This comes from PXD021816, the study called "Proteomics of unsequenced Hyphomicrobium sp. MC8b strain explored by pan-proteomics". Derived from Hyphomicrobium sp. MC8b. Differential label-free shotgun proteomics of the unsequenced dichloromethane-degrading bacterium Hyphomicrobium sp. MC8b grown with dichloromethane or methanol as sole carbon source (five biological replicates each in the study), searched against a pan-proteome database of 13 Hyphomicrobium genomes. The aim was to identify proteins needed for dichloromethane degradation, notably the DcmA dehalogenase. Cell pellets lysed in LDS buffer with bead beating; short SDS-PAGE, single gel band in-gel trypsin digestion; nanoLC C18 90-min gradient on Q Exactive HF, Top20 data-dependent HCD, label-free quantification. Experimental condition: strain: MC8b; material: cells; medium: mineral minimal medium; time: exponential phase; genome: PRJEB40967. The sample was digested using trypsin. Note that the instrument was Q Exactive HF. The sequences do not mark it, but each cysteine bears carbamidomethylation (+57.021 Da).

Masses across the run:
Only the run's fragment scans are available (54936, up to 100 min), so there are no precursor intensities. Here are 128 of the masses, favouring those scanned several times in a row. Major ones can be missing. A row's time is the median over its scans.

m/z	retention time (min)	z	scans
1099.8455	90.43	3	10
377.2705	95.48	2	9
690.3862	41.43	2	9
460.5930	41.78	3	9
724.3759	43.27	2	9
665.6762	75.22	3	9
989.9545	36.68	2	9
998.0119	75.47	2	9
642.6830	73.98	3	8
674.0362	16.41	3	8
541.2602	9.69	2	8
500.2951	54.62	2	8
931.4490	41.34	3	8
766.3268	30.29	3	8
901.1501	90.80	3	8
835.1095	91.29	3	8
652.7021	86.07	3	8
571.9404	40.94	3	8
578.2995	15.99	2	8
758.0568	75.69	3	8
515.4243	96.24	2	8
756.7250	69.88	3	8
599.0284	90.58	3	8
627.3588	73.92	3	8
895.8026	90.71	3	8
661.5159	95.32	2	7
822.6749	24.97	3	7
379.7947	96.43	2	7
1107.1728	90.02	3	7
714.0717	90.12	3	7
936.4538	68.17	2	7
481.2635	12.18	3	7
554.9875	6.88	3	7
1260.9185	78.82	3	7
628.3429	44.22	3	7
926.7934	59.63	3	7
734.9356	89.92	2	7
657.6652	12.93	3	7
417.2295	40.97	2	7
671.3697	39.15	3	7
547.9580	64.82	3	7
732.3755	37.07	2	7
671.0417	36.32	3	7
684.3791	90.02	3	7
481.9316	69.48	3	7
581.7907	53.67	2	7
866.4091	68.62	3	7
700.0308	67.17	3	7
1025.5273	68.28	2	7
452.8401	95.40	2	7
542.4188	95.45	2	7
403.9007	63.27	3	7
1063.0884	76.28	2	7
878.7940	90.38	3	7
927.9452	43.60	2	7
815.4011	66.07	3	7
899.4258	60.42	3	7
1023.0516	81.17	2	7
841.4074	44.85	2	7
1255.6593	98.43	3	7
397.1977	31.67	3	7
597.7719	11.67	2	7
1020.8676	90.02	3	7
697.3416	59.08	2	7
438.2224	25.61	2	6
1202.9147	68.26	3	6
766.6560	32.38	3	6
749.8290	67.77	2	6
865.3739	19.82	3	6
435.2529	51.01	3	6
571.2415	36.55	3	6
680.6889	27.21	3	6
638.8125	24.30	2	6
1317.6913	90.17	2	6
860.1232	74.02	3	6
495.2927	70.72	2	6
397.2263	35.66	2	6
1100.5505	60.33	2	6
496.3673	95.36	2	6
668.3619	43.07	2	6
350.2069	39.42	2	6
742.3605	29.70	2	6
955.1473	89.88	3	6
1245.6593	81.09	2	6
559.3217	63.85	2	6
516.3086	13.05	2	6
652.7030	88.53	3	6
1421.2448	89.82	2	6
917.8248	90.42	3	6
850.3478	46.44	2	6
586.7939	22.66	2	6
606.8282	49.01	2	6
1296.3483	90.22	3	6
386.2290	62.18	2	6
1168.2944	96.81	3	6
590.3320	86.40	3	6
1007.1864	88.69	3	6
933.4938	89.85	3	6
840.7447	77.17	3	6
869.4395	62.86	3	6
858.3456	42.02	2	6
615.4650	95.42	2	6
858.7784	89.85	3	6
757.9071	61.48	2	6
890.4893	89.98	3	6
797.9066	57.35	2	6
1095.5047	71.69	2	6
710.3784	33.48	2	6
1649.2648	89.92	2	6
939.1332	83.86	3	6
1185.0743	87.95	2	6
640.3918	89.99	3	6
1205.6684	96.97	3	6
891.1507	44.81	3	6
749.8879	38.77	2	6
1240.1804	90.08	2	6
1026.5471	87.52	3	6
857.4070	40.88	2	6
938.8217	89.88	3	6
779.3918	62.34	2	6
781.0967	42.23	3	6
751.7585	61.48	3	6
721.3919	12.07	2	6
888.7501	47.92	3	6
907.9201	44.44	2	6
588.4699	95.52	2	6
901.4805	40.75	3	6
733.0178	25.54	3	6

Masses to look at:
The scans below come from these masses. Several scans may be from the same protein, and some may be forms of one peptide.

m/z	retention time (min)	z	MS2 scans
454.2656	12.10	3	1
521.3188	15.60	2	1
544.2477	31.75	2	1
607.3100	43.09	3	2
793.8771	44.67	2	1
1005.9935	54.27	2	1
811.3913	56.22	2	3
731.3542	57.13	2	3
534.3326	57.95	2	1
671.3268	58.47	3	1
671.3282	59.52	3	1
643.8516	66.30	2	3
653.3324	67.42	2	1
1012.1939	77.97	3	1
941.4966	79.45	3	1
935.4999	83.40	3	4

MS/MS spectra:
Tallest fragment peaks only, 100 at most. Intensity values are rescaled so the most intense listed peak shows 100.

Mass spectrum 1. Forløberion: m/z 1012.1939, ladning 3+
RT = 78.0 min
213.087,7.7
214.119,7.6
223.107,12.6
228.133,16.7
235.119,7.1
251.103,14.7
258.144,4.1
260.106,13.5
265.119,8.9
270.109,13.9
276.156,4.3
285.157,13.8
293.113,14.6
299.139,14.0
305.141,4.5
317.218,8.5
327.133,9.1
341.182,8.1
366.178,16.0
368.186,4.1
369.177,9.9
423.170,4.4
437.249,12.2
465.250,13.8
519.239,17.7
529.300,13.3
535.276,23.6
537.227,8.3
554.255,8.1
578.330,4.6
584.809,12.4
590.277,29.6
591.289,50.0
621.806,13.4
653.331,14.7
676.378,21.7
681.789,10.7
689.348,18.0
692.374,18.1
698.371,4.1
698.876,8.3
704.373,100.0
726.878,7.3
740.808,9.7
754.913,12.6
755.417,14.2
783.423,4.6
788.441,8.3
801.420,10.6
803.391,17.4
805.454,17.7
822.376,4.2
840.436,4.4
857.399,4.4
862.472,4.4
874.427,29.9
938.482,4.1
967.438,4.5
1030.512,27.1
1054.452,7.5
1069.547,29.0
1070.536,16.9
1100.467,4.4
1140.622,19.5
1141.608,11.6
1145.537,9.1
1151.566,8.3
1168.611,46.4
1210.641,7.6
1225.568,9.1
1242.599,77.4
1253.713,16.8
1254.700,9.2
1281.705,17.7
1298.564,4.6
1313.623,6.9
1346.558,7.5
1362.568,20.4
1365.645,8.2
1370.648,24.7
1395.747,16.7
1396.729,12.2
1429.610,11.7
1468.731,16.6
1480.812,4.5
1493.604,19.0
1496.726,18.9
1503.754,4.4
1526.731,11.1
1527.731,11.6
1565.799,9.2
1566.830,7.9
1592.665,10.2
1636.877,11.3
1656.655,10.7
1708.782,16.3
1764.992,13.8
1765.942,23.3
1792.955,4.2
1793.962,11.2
Matched peaks: 213.087 is internal-PD; 214.119 is internal-NV; 228.133 is internal-IN; 258.144 is y2-H2O; 270.109 is internal-PDG; 276.156 is y2; 285.157 is internal-NLG; 366.178 is internal-PPNG; 369.177 is internal-PDGV; 519.239 is y4; 535.276 is b10^2; 554.255 is internal-PDGVAN; 578.330 is internal-PPNGVI; 584.809 is b11^2; 590.277 is y5; 591.289 is b5; 621.806 is y12^2; 676.378 is a6; 689.348 is y6; 698.371 is b13^2; 704.373 is b6; 754.913 is b14^2; 755.417 is b14^2 isotope; 783.423 is b15^2; 801.420 is b7; 803.391 is y7; 857.399 is y8-NH3; 874.427 is y8; 1030.512 is y10; 1069.547 is b10; 1140.622 is a11; 1145.537 is y11; 1151.566 is b11-NH3; 1168.611 is b11; 1225.568 is y12-NH3; 1242.599 is y12; 1281.705 is b12; 1313.623 is y13; 1370.648 is y14; 1395.747 is b13; 1526.731 is y16; 1527.731 is y16 isotope; 1792.955 is b18
First choice: RASFELPPNGVINLGVGAPDGVANVANEEK
Posterior probability: 0.99
Protein: Propionate CoA-transferase (SAMN04488557_2737, A0A1I7NQ60, Hyphomicrobium facile)

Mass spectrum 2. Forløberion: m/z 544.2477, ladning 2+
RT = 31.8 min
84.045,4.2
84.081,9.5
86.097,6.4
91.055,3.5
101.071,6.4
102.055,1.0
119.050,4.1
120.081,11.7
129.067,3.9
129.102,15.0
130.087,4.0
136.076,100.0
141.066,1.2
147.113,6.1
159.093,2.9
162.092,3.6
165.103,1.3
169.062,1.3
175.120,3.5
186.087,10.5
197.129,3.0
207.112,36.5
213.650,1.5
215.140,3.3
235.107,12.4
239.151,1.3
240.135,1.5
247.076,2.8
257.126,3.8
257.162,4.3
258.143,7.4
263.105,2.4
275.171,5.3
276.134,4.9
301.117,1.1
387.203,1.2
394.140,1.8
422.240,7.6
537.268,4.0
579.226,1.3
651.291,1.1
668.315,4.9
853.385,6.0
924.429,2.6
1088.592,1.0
Matched peaks: 84.045 is Q-NH3 immonium; 84.081 is K-NH3 immonium; 101.071 is Q immonium; 120.081 is F immonium; 129.067 is internal-AG; 129.102 is y1-H2O; 130.087 is y1-NH3; 136.076 is Y immonium; 147.113 is y1; 186.087 is internal-GQ; 207.112 is a2; 235.107 is b2; 247.076 is internal-MD; 257.126 is internal-AGQ; 257.162 is y2-H2O; 258.143 is y2-NH3; 263.105 is internal-DF; 275.171 is y2; 276.134 is internal-FQ; 394.140 is internal-MDF; 422.240 is y3; 537.268 is y4; 668.315 is y5; 853.385 is y7; 924.429 is y8
First choice: YAGQMDFQK
Posterior probability: 0.99
Protein: GatB/YqeY domain-containing protein (SAMN04488557_4075, A0A1I7NWM0, Hyphomicrobium facile)

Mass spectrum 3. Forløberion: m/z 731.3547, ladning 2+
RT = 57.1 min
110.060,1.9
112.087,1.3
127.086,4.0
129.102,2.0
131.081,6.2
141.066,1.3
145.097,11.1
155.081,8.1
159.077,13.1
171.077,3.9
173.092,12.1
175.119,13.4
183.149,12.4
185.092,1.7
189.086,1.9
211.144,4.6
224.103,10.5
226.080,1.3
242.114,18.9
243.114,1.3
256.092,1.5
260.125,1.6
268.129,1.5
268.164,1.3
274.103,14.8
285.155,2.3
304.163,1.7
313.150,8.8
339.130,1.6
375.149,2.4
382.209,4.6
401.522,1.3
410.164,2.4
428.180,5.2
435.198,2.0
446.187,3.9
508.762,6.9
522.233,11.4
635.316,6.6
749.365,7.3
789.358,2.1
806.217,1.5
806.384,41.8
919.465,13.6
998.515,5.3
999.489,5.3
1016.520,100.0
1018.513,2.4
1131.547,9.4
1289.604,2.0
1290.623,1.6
Matched peaks: 112.087 is R-NH3 immonium; 131.081 is internal-SA-CO; 141.066 is internal-SA-H2O; 145.097 is a2; 155.081 is b2-H2O; 159.077 is internal-SA; 171.077 is internal-TS-H2O; 173.092 is b2; 175.119 is y1; 183.149 is internal-PL-CO; 189.086 is internal-TS; 211.144 is internal-PL; 242.114 is b3-H2O; 256.092 is internal-SAD-H2O; 260.125 is b3; 268.164 is internal-PLG; 274.103 is internal-SAD; 285.155 is internal-LGN; 304.163 is y2; 313.150 is b4-H2O; 375.149 is internal-TSAD; 382.209 is internal-PLGN; 428.180 is b5-H2O; 435.198 is y3; 446.187 is b5; 508.762 is y9^2; 522.233 is y4; 635.316 is y5; 749.365 is y6; 789.358 is y7-NH3; 806.384 is y7; 919.465 is y8; 998.515 is y9-H2O; 999.489 is y9-NH3; 1016.520 is y9; 1131.547 is y10; 1289.604 is y12
First choice: ATSADPLGNLSMER
Posterior probability: 0.99
Protein: Propionate CoA-transferase (SAMN04488557_2737, A0A1I7NQ60, Hyphomicrobium facile)

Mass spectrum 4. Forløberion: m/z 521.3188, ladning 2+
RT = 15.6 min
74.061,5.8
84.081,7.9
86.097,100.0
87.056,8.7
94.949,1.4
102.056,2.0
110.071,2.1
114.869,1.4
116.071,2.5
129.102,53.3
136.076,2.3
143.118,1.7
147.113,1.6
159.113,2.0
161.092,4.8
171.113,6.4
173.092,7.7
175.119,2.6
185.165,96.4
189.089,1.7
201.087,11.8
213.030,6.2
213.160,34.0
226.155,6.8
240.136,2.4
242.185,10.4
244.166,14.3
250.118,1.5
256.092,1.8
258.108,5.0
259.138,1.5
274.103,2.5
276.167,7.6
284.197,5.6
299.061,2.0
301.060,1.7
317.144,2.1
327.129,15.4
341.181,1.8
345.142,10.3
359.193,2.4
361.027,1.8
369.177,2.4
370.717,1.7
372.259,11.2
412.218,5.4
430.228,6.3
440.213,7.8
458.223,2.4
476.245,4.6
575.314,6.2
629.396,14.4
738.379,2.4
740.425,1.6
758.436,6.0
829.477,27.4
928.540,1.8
Matched peaks: 84.081 is K-NH3 immonium; 86.097 is L/I immonium; 102.056 is E immonium; 129.102 is y1-H2O; 143.118 is internal-VA-CO; 147.113 is y1; 171.113 is internal-VA; 173.092 is internal-AE-CO; 185.165 is a2; 201.087 is internal-AE; 213.160 is b2; 226.155 is y2-H2O; 242.185 is internal-IK; 244.166 is y2; 256.092 is internal-EGS-H2O; 258.108 is internal-AEG; 274.103 is internal-EGS; 284.197 is b3; 345.142 is internal-AEGS; 370.717 is y7-H2O^2; 372.259 is y3; 629.396 is y6; 740.425 is y7-H2O; 758.436 is y7; 829.477 is y8; 928.540 is y9
First choice: IVAEGSIKPK
Posterior probability: 0.99
Protein: Propionate CoA-transferase (SAMN04488557_2737, A0A1I7NQ60, Hyphomicrobium facile)

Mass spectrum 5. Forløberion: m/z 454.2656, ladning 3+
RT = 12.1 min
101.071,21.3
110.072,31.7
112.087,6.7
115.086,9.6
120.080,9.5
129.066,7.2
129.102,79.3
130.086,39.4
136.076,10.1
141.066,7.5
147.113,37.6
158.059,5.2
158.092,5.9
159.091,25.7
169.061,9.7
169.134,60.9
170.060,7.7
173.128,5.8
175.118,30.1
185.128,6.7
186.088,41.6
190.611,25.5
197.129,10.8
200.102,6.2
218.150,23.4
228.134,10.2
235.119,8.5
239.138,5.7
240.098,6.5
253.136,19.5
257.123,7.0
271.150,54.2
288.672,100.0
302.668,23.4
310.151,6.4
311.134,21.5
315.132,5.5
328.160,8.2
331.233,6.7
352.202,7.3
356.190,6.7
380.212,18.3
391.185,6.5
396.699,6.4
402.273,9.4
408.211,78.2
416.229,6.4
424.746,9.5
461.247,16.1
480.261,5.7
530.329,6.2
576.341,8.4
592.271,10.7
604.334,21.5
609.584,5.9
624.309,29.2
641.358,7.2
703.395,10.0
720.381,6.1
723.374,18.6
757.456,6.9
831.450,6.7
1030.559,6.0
Matched peaks: 101.071 is Q immonium; 110.072 is H immonium; 112.087 is R-NH3 immonium; 129.102 is y1-H2O; 130.086 is y1-NH3; 147.113 is y1; 218.150 is y2; 253.136 is b5^2; 271.150 is b3; 302.668 is b6^2; 328.160 is internal-QQA; 331.233 is y3; 352.202 is b7^2; 356.190 is internal-VQQ; 380.212 is a4; 391.185 is b4-NH3; 402.273 is y4; 408.211 is b4; 416.229 is b8^2; 480.261 is b9^2; 530.329 is y5; 604.334 is b6; 641.358 is y6-NH3; 703.395 is b7; 757.456 is y7; 831.450 is b8; 1030.559 is b10
First choice: GGRHPVVQQALAK
Posterior probability: 0.99
Protein: DNA mismatch repair protein MutS (mutS, A0A1I7NTT4, Hyphomicrobium facile)

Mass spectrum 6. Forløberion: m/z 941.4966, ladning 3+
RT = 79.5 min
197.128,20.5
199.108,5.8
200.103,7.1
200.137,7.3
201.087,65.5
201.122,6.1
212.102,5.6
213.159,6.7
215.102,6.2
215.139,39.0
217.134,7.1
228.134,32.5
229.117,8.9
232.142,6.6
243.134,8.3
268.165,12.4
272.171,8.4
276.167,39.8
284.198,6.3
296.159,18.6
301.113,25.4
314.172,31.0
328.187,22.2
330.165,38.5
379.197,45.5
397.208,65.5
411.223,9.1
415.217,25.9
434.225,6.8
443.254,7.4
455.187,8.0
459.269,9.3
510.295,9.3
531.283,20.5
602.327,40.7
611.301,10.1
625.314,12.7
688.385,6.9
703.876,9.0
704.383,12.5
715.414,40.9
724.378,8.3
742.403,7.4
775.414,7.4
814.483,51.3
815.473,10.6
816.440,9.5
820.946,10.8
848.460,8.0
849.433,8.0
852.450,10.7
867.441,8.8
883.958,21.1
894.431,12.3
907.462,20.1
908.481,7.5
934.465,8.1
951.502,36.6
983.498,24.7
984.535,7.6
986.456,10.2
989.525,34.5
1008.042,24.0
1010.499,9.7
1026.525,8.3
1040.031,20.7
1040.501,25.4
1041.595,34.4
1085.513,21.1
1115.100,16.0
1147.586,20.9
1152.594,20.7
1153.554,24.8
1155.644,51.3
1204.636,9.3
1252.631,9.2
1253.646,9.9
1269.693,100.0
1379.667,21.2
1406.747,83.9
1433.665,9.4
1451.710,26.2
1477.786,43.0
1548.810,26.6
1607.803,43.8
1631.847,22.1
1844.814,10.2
Matched peaks: 197.128 is internal-LT-H2O; 200.103 is internal-AQ; 200.137 is internal-QV-CO; 201.087 is b2; 201.122 is internal-LD-CO; 213.159 is internal-VL; 215.102 is internal-DV; 215.139 is internal-LT; 228.134 is internal-QV; 229.117 is internal-LD; 284.198 is internal-VLA; 296.159 is b3-H2O; 314.172 is b3; 328.187 is internal-LDV; 330.165 is internal-TLD; 397.208 is b4-H2O; 415.217 is b4; 510.295 is b5-H2O; 531.283 is y4; 602.327 is y5; 625.314 is b6-H2O; 703.876 is y13^2; 704.383 is y13^2 isotope; 715.414 is y6; 724.378 is b7-H2O; 742.403 is b7; 814.483 is y7; 883.958 is y17^2; 951.502 is y19-CH4SO^2; 983.498 is y19^2; 1008.042 is y20-CH4SO^2; 1040.031 is y20^2; 1041.595 is y10; 1155.644 is y11; 1269.693 is y12; 1406.747 is y13; 1477.786 is y14; 1548.810 is y15
First choice: EALTLDVLAQAM[Oxidation]AAHNNGGIVIAQVER isolated at M+2
Posterior probability: 0.99
Protein: Propionate CoA-transferase (SAMN04488557_2737, A0A1I7NQ60, Hyphomicrobium facile)

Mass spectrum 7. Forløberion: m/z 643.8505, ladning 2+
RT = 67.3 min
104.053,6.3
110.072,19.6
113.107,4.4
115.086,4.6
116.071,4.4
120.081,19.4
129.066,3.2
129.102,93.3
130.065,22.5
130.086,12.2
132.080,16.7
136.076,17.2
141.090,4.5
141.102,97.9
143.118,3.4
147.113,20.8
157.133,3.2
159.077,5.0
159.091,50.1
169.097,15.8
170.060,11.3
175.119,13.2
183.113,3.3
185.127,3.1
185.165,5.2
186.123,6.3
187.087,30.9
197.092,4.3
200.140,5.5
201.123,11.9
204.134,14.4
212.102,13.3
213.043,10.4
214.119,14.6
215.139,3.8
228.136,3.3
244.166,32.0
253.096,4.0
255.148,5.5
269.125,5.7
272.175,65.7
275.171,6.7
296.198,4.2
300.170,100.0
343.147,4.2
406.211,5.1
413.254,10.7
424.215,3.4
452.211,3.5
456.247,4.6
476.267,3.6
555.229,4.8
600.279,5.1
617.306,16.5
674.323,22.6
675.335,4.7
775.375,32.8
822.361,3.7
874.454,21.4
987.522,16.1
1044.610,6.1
Matched peaks: 104.053 is M immonium; 129.066 is internal-AG; 129.102 is y1-H2O; 130.086 is y1-NH3; 147.113 is y1; 159.077 is internal-TG; 159.091 is W immonium; 183.113 is internal-VT-H2O; 186.123 is y2-H2O; 201.123 is internal-VT; 204.134 is y2; 212.102 is internal-PN; 269.125 is internal-GPN; 272.175 is a2; 275.171 is y3; 300.170 is b2; 406.211 is y4; 413.254 is b3; 600.279 is y6-NH3; 617.306 is y6; 674.323 is y7; 775.375 is y8; 987.522 is y10
First choice: IWLVTGPNMAGK
Posterior probability: 0.99
Protein: DNA mismatch repair protein MutS (mutS, A0A1I7NTT4, Hyphomicrobium facile)

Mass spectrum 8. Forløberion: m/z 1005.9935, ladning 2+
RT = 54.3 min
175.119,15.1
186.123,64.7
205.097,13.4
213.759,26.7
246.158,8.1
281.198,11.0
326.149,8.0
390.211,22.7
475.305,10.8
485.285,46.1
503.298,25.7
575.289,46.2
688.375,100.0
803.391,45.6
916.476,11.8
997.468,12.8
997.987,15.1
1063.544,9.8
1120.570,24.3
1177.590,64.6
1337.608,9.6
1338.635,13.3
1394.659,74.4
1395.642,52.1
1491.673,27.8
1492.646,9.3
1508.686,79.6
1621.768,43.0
Matched peaks: 175.119 is y1; 186.123 is internal-GK; 205.097 is b2; 246.158 is y2; 390.211 is b4; 485.285 is b5-H2O; 503.298 is b5; 575.289 is y5; 688.375 is y6; 803.391 is y7; 916.476 is y8; 997.468 is parent-NH3^2; 1063.544 is y9; 1120.570 is y10; 1177.590 is y11; 1337.608 is y12; 1394.659 is y13; 1491.673 is y14-NH3; 1508.686 is y14; 1621.768 is y15
First choice: FGGKLNGCGGFIDISQNAR
Posterior probability: 0.99
Protein: Propionate CoA-transferase (SAMN04488557_2737, A0A1I7NQ60, Hyphomicrobium facile)

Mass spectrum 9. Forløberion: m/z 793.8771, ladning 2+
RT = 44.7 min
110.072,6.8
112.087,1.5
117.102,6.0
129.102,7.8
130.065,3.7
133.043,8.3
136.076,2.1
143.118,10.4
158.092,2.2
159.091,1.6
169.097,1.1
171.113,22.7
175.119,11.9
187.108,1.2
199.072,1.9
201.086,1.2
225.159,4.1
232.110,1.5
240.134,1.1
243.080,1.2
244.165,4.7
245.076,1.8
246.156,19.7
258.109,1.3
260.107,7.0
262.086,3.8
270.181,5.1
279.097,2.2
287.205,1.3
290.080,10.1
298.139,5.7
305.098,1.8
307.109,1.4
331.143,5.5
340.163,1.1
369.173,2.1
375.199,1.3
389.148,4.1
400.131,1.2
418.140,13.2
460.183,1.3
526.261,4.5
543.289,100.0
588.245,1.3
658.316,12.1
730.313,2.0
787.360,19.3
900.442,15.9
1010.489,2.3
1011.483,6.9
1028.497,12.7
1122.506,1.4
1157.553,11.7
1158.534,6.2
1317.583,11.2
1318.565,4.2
Matched peaks: 112.087 is R-NH3 immonium; 133.043 is C(cam) immonium; 143.118 is a2; 158.092 is y1-NH3; 169.097 is internal-PA; 171.113 is b2; 175.119 is y1; 201.086 is internal-AE; 232.110 is internal-VC-CO; 245.076 is internal-ED; 246.156 is y2; 258.109 is internal-EQ; 260.107 is internal-VC; 262.086 is internal-CE-CO; 270.181 is b3; 290.080 is internal-CE; 298.139 is internal-PAE; 331.143 is internal-AVC; 375.199 is y3; 389.148 is internal-VCE; 400.131 is internal-CEQ-H2O; 418.140 is internal-CEQ; 460.183 is internal-AVCE; 526.261 is y5-NH3; 543.289 is y5; 658.316 is y6; 787.360 is y7; 900.442 is y8; 1010.489 is y9-H2O; 1011.483 is y9-NH3; 1028.497 is y9; 1157.553 is y10; 1317.583 is y11
First choice: VAVCEQLEDPAEAR
Posterior probability: 0.99
Protein: DNA mismatch repair protein MutS (mutS, A0A1I7NTT4, Hyphomicrobium facile)

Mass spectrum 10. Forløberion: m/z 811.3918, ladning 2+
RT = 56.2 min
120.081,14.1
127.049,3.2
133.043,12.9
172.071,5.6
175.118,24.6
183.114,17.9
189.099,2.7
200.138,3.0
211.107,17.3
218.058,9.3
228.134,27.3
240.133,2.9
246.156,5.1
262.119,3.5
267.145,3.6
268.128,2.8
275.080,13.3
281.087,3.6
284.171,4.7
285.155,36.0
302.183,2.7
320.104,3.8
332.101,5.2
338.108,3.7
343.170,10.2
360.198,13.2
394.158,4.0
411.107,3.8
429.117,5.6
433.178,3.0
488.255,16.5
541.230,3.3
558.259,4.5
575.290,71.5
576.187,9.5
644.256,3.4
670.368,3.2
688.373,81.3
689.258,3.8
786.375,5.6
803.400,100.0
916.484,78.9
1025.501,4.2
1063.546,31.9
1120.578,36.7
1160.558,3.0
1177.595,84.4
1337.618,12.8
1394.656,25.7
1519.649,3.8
Against scan 8, the neutral mass is about 389.20 Da lighter. Recurring here: that scan's y6, y7, y8, y9, y10, y11, y12 and y13.
Matched peaks: 120.081 is F immonium; 133.043 is C(cam) immonium; 172.071 is internal-NG; 175.118 is y1; 200.138 is a2; 211.107 is b2-NH3; 218.058 is internal-GC; 228.134 is b2; 246.156 is y2; 262.119 is internal-GGF; 267.145 is b3-H2O; 268.128 is b3-NH3; 275.080 is internal-GCG; 285.155 is b3; 332.101 is internal-NGC; 343.170 is y3-NH3; 360.198 is y3; 488.255 is y4; 558.259 is y5-NH3; 575.290 is y5; 670.368 is y6-H2O; 688.373 is y6; 786.375 is y7-NH3; 803.400 is y7; 916.484 is y8; 1063.546 is y9; 1120.578 is y10; 1160.558 is y11-NH3; 1177.595 is y11; 1337.618 is y12; 1394.656 is y13
First choice: LNGCGGFIDISQNAR
Posterior probability: 0.99
Protein: Propionate CoA-transferase (SAMN04488557_2737, A0A1I7NQ60, Hyphomicrobium facile)

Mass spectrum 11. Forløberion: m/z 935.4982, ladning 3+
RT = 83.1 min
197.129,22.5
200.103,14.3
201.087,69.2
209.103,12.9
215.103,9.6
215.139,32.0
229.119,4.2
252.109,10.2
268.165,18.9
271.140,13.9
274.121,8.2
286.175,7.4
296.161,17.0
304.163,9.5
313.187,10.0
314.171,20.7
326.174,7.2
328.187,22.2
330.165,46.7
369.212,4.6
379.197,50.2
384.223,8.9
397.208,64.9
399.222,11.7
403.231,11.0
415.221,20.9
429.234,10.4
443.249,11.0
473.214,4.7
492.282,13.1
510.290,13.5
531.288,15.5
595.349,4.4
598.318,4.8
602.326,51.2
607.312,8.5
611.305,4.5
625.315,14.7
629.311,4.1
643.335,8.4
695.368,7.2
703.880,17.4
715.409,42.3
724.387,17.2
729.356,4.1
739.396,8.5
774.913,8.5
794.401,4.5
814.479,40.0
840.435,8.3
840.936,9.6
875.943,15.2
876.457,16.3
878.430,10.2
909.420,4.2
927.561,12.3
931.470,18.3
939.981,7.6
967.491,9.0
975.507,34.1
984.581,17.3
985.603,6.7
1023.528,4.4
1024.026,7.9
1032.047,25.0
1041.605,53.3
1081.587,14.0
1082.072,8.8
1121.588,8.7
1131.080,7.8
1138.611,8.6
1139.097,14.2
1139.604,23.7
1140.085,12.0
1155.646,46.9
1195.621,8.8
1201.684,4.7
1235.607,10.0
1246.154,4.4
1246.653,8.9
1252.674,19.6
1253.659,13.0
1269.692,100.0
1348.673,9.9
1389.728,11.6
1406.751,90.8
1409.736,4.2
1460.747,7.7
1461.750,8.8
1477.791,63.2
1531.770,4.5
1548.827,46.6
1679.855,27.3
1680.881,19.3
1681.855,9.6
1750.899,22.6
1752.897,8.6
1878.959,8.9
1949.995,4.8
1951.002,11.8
Matched peaks: 197.129 is internal-LT-H2O; 200.103 is internal-AQ; 201.087 is b2; 209.103 is internal-AH; 215.103 is internal-DV; 215.139 is internal-LT; 229.119 is internal-LD; 252.109 is internal-HN; 271.140 is internal-AQA; 274.121 is internal-AMA; 286.175 is a3; 296.161 is b3-H2O; 304.163 is y2; 313.187 is internal-LAQ; 314.171 is b3; 328.187 is internal-LDV; 330.165 is internal-TLD; 384.223 is internal-LAQA; 397.208 is b4-H2O; 399.222 is internal-DVLA; 403.231 is y3; 415.221 is b4; 429.234 is internal-TLDV; 443.249 is internal-LTLD; 510.290 is b5-H2O; 531.288 is y4; 602.326 is y5; 625.315 is b6-H2O; 643.335 is b6; 695.368 is y13-NH3^2; 703.880 is y13^2; 715.409 is y6; 724.387 is b7-H2O; 739.396 is y14^2; 774.913 is y15^2; 814.479 is y7; 840.435 is y16^2; 840.936 is y16^2 isotope; 927.561 is y8; 931.470 is y18-NH3^2; 939.981 is y18^2; 975.507 is y19^2; 984.581 is y9; 1023.528 is y20-NH3^2; 1024.026 is y20-NH3^2 isotope; 1032.047 is y20^2; 1041.605 is y10; 1081.587 is y21^2; 1138.611 is y11-NH3; 1139.097 is y22^2; 1139.604 is y22^2 isotope; 1155.646 is y11; 1195.621 is y23^2; 1246.154 is y24^2; 1246.653 is y24^2 isotope; 1252.674 is y12-NH3; 1269.692 is y12; 1389.728 is y13-NH3; 1406.751 is y13; 1460.747 is y14-NH3; 1461.750 is y14-NH3 isotope; 1477.791 is y14; 1548.827 is y15; 1679.855 is y16; 1750.899 is y17; 1878.959 is y18; 1949.995 is y19
First choice: EALTLDVLAQAMAAHNNGGIVIAQVER
Posterior probability: 0.99
Protein: Propionate CoA-transferase (SAMN04488557_2737, A0A1I7NQ60, Hyphomicrobium facile)

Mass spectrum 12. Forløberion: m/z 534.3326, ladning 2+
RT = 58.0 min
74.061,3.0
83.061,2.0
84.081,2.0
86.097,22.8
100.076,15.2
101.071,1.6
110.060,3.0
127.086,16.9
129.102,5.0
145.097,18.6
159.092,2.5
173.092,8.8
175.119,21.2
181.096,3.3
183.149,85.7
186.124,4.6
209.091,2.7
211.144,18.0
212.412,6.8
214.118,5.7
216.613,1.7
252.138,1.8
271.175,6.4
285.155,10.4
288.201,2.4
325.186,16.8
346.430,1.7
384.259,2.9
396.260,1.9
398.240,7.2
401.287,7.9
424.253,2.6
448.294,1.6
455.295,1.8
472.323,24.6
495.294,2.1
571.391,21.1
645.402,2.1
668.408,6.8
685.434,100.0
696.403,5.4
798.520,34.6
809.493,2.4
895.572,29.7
Matched peaks: 74.061 is T immonium; 86.097 is L/I immonium; 145.097 is a2; 173.092 is b2; 175.119 is y1; 183.149 is internal-PI-CO; 186.124 is internal-NV-CO; 211.144 is internal-PI; 214.118 is internal-NV; 271.175 is y2-NH3; 285.155 is internal-NVA; 288.201 is y2; 325.186 is internal-PIN; 384.259 is y3-NH3; 398.240 is internal-INVA; 401.287 is y3; 424.253 is internal-PINV; 448.294 is y8^2; 455.295 is y4-NH3; 472.323 is y4; 495.294 is internal-PINVA; 571.391 is y5; 668.408 is y6-NH3; 685.434 is y6; 798.520 is y7; 895.572 is y8
First choice: ATPINVALIR
Posterior probability: 0.99
Protein: Propionate CoA-transferase (SAMN04488557_2737, A0A1I7NQ60, Hyphomicrobium facile)

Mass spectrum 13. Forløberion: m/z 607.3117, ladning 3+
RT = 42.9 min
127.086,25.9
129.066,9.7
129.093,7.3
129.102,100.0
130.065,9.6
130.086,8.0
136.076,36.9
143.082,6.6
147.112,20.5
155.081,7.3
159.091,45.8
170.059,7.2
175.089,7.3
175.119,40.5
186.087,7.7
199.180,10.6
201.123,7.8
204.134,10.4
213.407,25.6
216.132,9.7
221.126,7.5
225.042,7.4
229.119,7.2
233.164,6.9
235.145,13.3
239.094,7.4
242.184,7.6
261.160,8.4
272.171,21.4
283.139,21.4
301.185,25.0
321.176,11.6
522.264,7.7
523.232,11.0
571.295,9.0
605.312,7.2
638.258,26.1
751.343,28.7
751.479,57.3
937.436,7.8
Matched peaks: none made
First choice: unidentified

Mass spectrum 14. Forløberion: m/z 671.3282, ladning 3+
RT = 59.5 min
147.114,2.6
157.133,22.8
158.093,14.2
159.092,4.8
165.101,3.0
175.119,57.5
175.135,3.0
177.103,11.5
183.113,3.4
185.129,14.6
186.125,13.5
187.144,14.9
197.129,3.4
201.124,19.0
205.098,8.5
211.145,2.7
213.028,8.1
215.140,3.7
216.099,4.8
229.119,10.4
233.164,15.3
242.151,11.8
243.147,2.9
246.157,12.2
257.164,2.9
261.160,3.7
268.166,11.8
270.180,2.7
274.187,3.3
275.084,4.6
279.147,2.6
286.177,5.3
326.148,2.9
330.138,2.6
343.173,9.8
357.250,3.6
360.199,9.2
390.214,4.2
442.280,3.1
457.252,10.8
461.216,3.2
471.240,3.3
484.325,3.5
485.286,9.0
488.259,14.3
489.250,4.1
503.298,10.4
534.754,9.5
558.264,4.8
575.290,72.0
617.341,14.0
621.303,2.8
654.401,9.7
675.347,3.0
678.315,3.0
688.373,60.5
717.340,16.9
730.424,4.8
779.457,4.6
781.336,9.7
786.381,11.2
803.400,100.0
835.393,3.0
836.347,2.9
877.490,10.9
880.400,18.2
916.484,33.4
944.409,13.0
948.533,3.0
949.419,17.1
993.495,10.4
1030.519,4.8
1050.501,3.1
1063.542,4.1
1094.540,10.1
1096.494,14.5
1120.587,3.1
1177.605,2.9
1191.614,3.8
Against scan 8, the neutral mass is about 0.99 Da heavier. Recurring here: that scan's y2, y5, y6, y7, y8, y9, y10 and y11.
Matched peaks: 158.093 is y1-NH3; 175.119 is y1; 177.103 is a2; 183.113 is internal-IS-H2O; 186.125 is internal-GK; 201.124 is internal-IS; 205.098 is b2; 216.099 is internal-SQ; 229.119 is internal-LN[Deamidated]; 233.164 is internal-FI-CO; 243.147 is b5-H2O^2; 246.157 is y2; 261.160 is internal-FI; 279.147 is y5-H2O^2; 330.138 is internal-SQN; 343.173 is y3-NH3; 360.199 is y3; 390.214 is b4; 485.286 is b5-H2O; 488.259 is y4; 503.298 is b5; 558.264 is y5-NH3; 575.290 is y5; 675.347 is b7; 688.373 is y6; 786.381 is y7-NH3; 803.400 is y7; 916.484 is y8; 949.419 is b10; 1063.542 is y9; 1096.494 is b11; 1120.587 is y10; 1177.605 is y11
First choice: FGGKLN[Deamidated]GCGGFIDISQNAR
Posterior probability: 0.65
Protein: Propionate CoA-transferase (SAMN04488557_2737, A0A1I7NQ60, Hyphomicrobium facile), if the peptide is right

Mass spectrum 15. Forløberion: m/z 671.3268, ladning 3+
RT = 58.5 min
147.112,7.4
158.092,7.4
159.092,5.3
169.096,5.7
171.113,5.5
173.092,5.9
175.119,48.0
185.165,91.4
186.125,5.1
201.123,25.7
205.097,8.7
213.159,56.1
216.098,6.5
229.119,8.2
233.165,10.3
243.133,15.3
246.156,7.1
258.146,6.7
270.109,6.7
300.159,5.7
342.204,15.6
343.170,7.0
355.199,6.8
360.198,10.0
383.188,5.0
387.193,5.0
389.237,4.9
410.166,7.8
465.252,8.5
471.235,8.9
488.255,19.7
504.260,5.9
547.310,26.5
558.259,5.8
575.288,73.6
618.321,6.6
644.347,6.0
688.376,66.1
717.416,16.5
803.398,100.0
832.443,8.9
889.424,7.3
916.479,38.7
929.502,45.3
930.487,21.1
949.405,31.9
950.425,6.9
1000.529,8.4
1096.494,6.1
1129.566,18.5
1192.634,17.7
Compared with scan 8, this peptide measures about 0.99 Da heavier. Recurring here: scan 8's b2, y1, y2, y5, y6, y7 and y8.
Matched peaks: 158.092 is y1-NH3; 175.119 is y1; 186.125 is internal-GK; 201.123 is internal-IS; 205.097 is b2; 216.098 is internal-SQ; 229.119 is internal-LN[Deamidated]; 246.156 is y2; 342.204 is internal-IDI; 343.170 is y3-NH3; 360.198 is y3; 471.235 is y4-NH3; 488.255 is y4; 558.259 is y5-NH3; 575.288 is y5; 618.321 is b6; 688.376 is y6; 803.398 is y7; 916.479 is y8; 949.405 is b10; 1096.494 is b11
First choice: FGGKLN[Deamidated]GCGGFIDISQNAR
Posterior probability: 0.95
Protein: Propionate CoA-transferase (SAMN04488557_2737, A0A1I7NQ60, Hyphomicrobium facile)

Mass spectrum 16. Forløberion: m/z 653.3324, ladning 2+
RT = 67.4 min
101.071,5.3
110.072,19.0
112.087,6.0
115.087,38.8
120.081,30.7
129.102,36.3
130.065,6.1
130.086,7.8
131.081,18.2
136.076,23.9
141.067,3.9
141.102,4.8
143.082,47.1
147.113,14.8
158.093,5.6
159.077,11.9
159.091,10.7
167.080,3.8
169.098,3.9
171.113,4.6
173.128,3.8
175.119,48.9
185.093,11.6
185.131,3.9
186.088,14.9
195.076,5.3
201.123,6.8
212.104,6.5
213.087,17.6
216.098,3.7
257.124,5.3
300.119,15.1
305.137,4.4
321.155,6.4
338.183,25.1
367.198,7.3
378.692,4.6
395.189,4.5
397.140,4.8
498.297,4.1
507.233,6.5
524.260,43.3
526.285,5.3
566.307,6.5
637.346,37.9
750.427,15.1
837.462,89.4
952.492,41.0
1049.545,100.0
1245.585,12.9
Matched peaks: 112.087 is R-NH3 immonium; 115.087 is a2; 136.076 is Y immonium; 143.082 is b2; 158.093 is y1-NH3; 159.091 is W immonium; 173.128 is internal-SL-CO; 175.119 is y1; 185.093 is internal-PD-CO; 186.088 is internal-AN; 201.123 is internal-SL; 212.104 is internal-NP; 213.087 is internal-PD; 257.124 is b3; 300.119 is internal-PDS; 321.155 is y2-NH3; 338.183 is y2; 367.198 is y5-NH3^2; 507.233 is y3-NH3; 524.260 is y3; 526.285 is internal-PDSLL; 637.346 is y4; 750.427 is y5; 837.462 is y6; 952.492 is y7; 1049.545 is y8
First choice: AANPDSLLWYR
Posterior probability: 0.99
Protein: DNA mismatch repair protein MutS (mutS, A0A1I7NTT4, Hyphomicrobium facile)

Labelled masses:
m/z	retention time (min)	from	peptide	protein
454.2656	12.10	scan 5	GGRHPVVQQALAK	mutS
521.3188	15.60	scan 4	IVAEGSIKPK	Propionate CoA-transferase (A0A1I7NQ60)
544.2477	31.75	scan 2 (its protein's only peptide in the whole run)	YAGQMDFQK	GatB/YqeY domain-containing protein (A0A1I7NWM0) (rests on one peptide)
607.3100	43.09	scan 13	no label	-
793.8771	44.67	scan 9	VAVCEQLEDPAEAR	mutS
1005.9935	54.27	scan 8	FGGKLNGCGGFIDISQNAR	Propionate CoA-transferase (A0A1I7NQ60)
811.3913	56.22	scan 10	LNGCGGFIDISQNAR	Propionate CoA-transferase (A0A1I7NQ60)
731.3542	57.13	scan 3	ATSADPLGNLSMER	Propionate CoA-transferase (A0A1I7NQ60)
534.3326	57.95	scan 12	ATPINVALIR	Propionate CoA-transferase (A0A1I7NQ60)
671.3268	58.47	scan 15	FGGKLN[Deamidated]GCGGFIDISQNAR	Propionate CoA-transferase (A0A1I7NQ60)
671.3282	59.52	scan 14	FGGKLN[Deamidated]GCGGFIDISQNAR (uncertain)	Propionate CoA-transferase (A0A1I7NQ60), if the peptide is right
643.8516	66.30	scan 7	IWLVTGPNMAGK	mutS
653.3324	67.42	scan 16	AANPDSLLWYR	mutS
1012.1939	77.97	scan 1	RASFELPPNGVINLGVGAPDGVANVANEEK	Propionate CoA-transferase (A0A1I7NQ60)
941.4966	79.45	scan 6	EALTLDVLAQAM[Oxidation]AAHNNGGIVIAQVER isolated at M+2	Propionate CoA-transferase (A0A1I7NQ60)
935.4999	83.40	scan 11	EALTLDVLAQAMAAHNNGGIVIAQVER	Propionate CoA-transferase (A0A1I7NQ60)

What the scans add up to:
- Scans 1, 3, 4, 6, 8, 10, 11, 12 and 15: 7 peptides of Propionate CoA-transferase (SAMN04488557_2737, A0A1I7NQ60, Hyphomicrobium facile). These scans cover residues 168-228, 286-315 and 384-402 of its 647 residues. Scan 14 may belong here too.
- Scans 5, 7, 9 and 16: 4 peptides of DNA mismatch repair protein MutS (mutS, A0A1I7NTT4, Hyphomicrobium facile). These scans cover residues 48-58, 116-129, 639-651 and 683-694 of its 943 residues.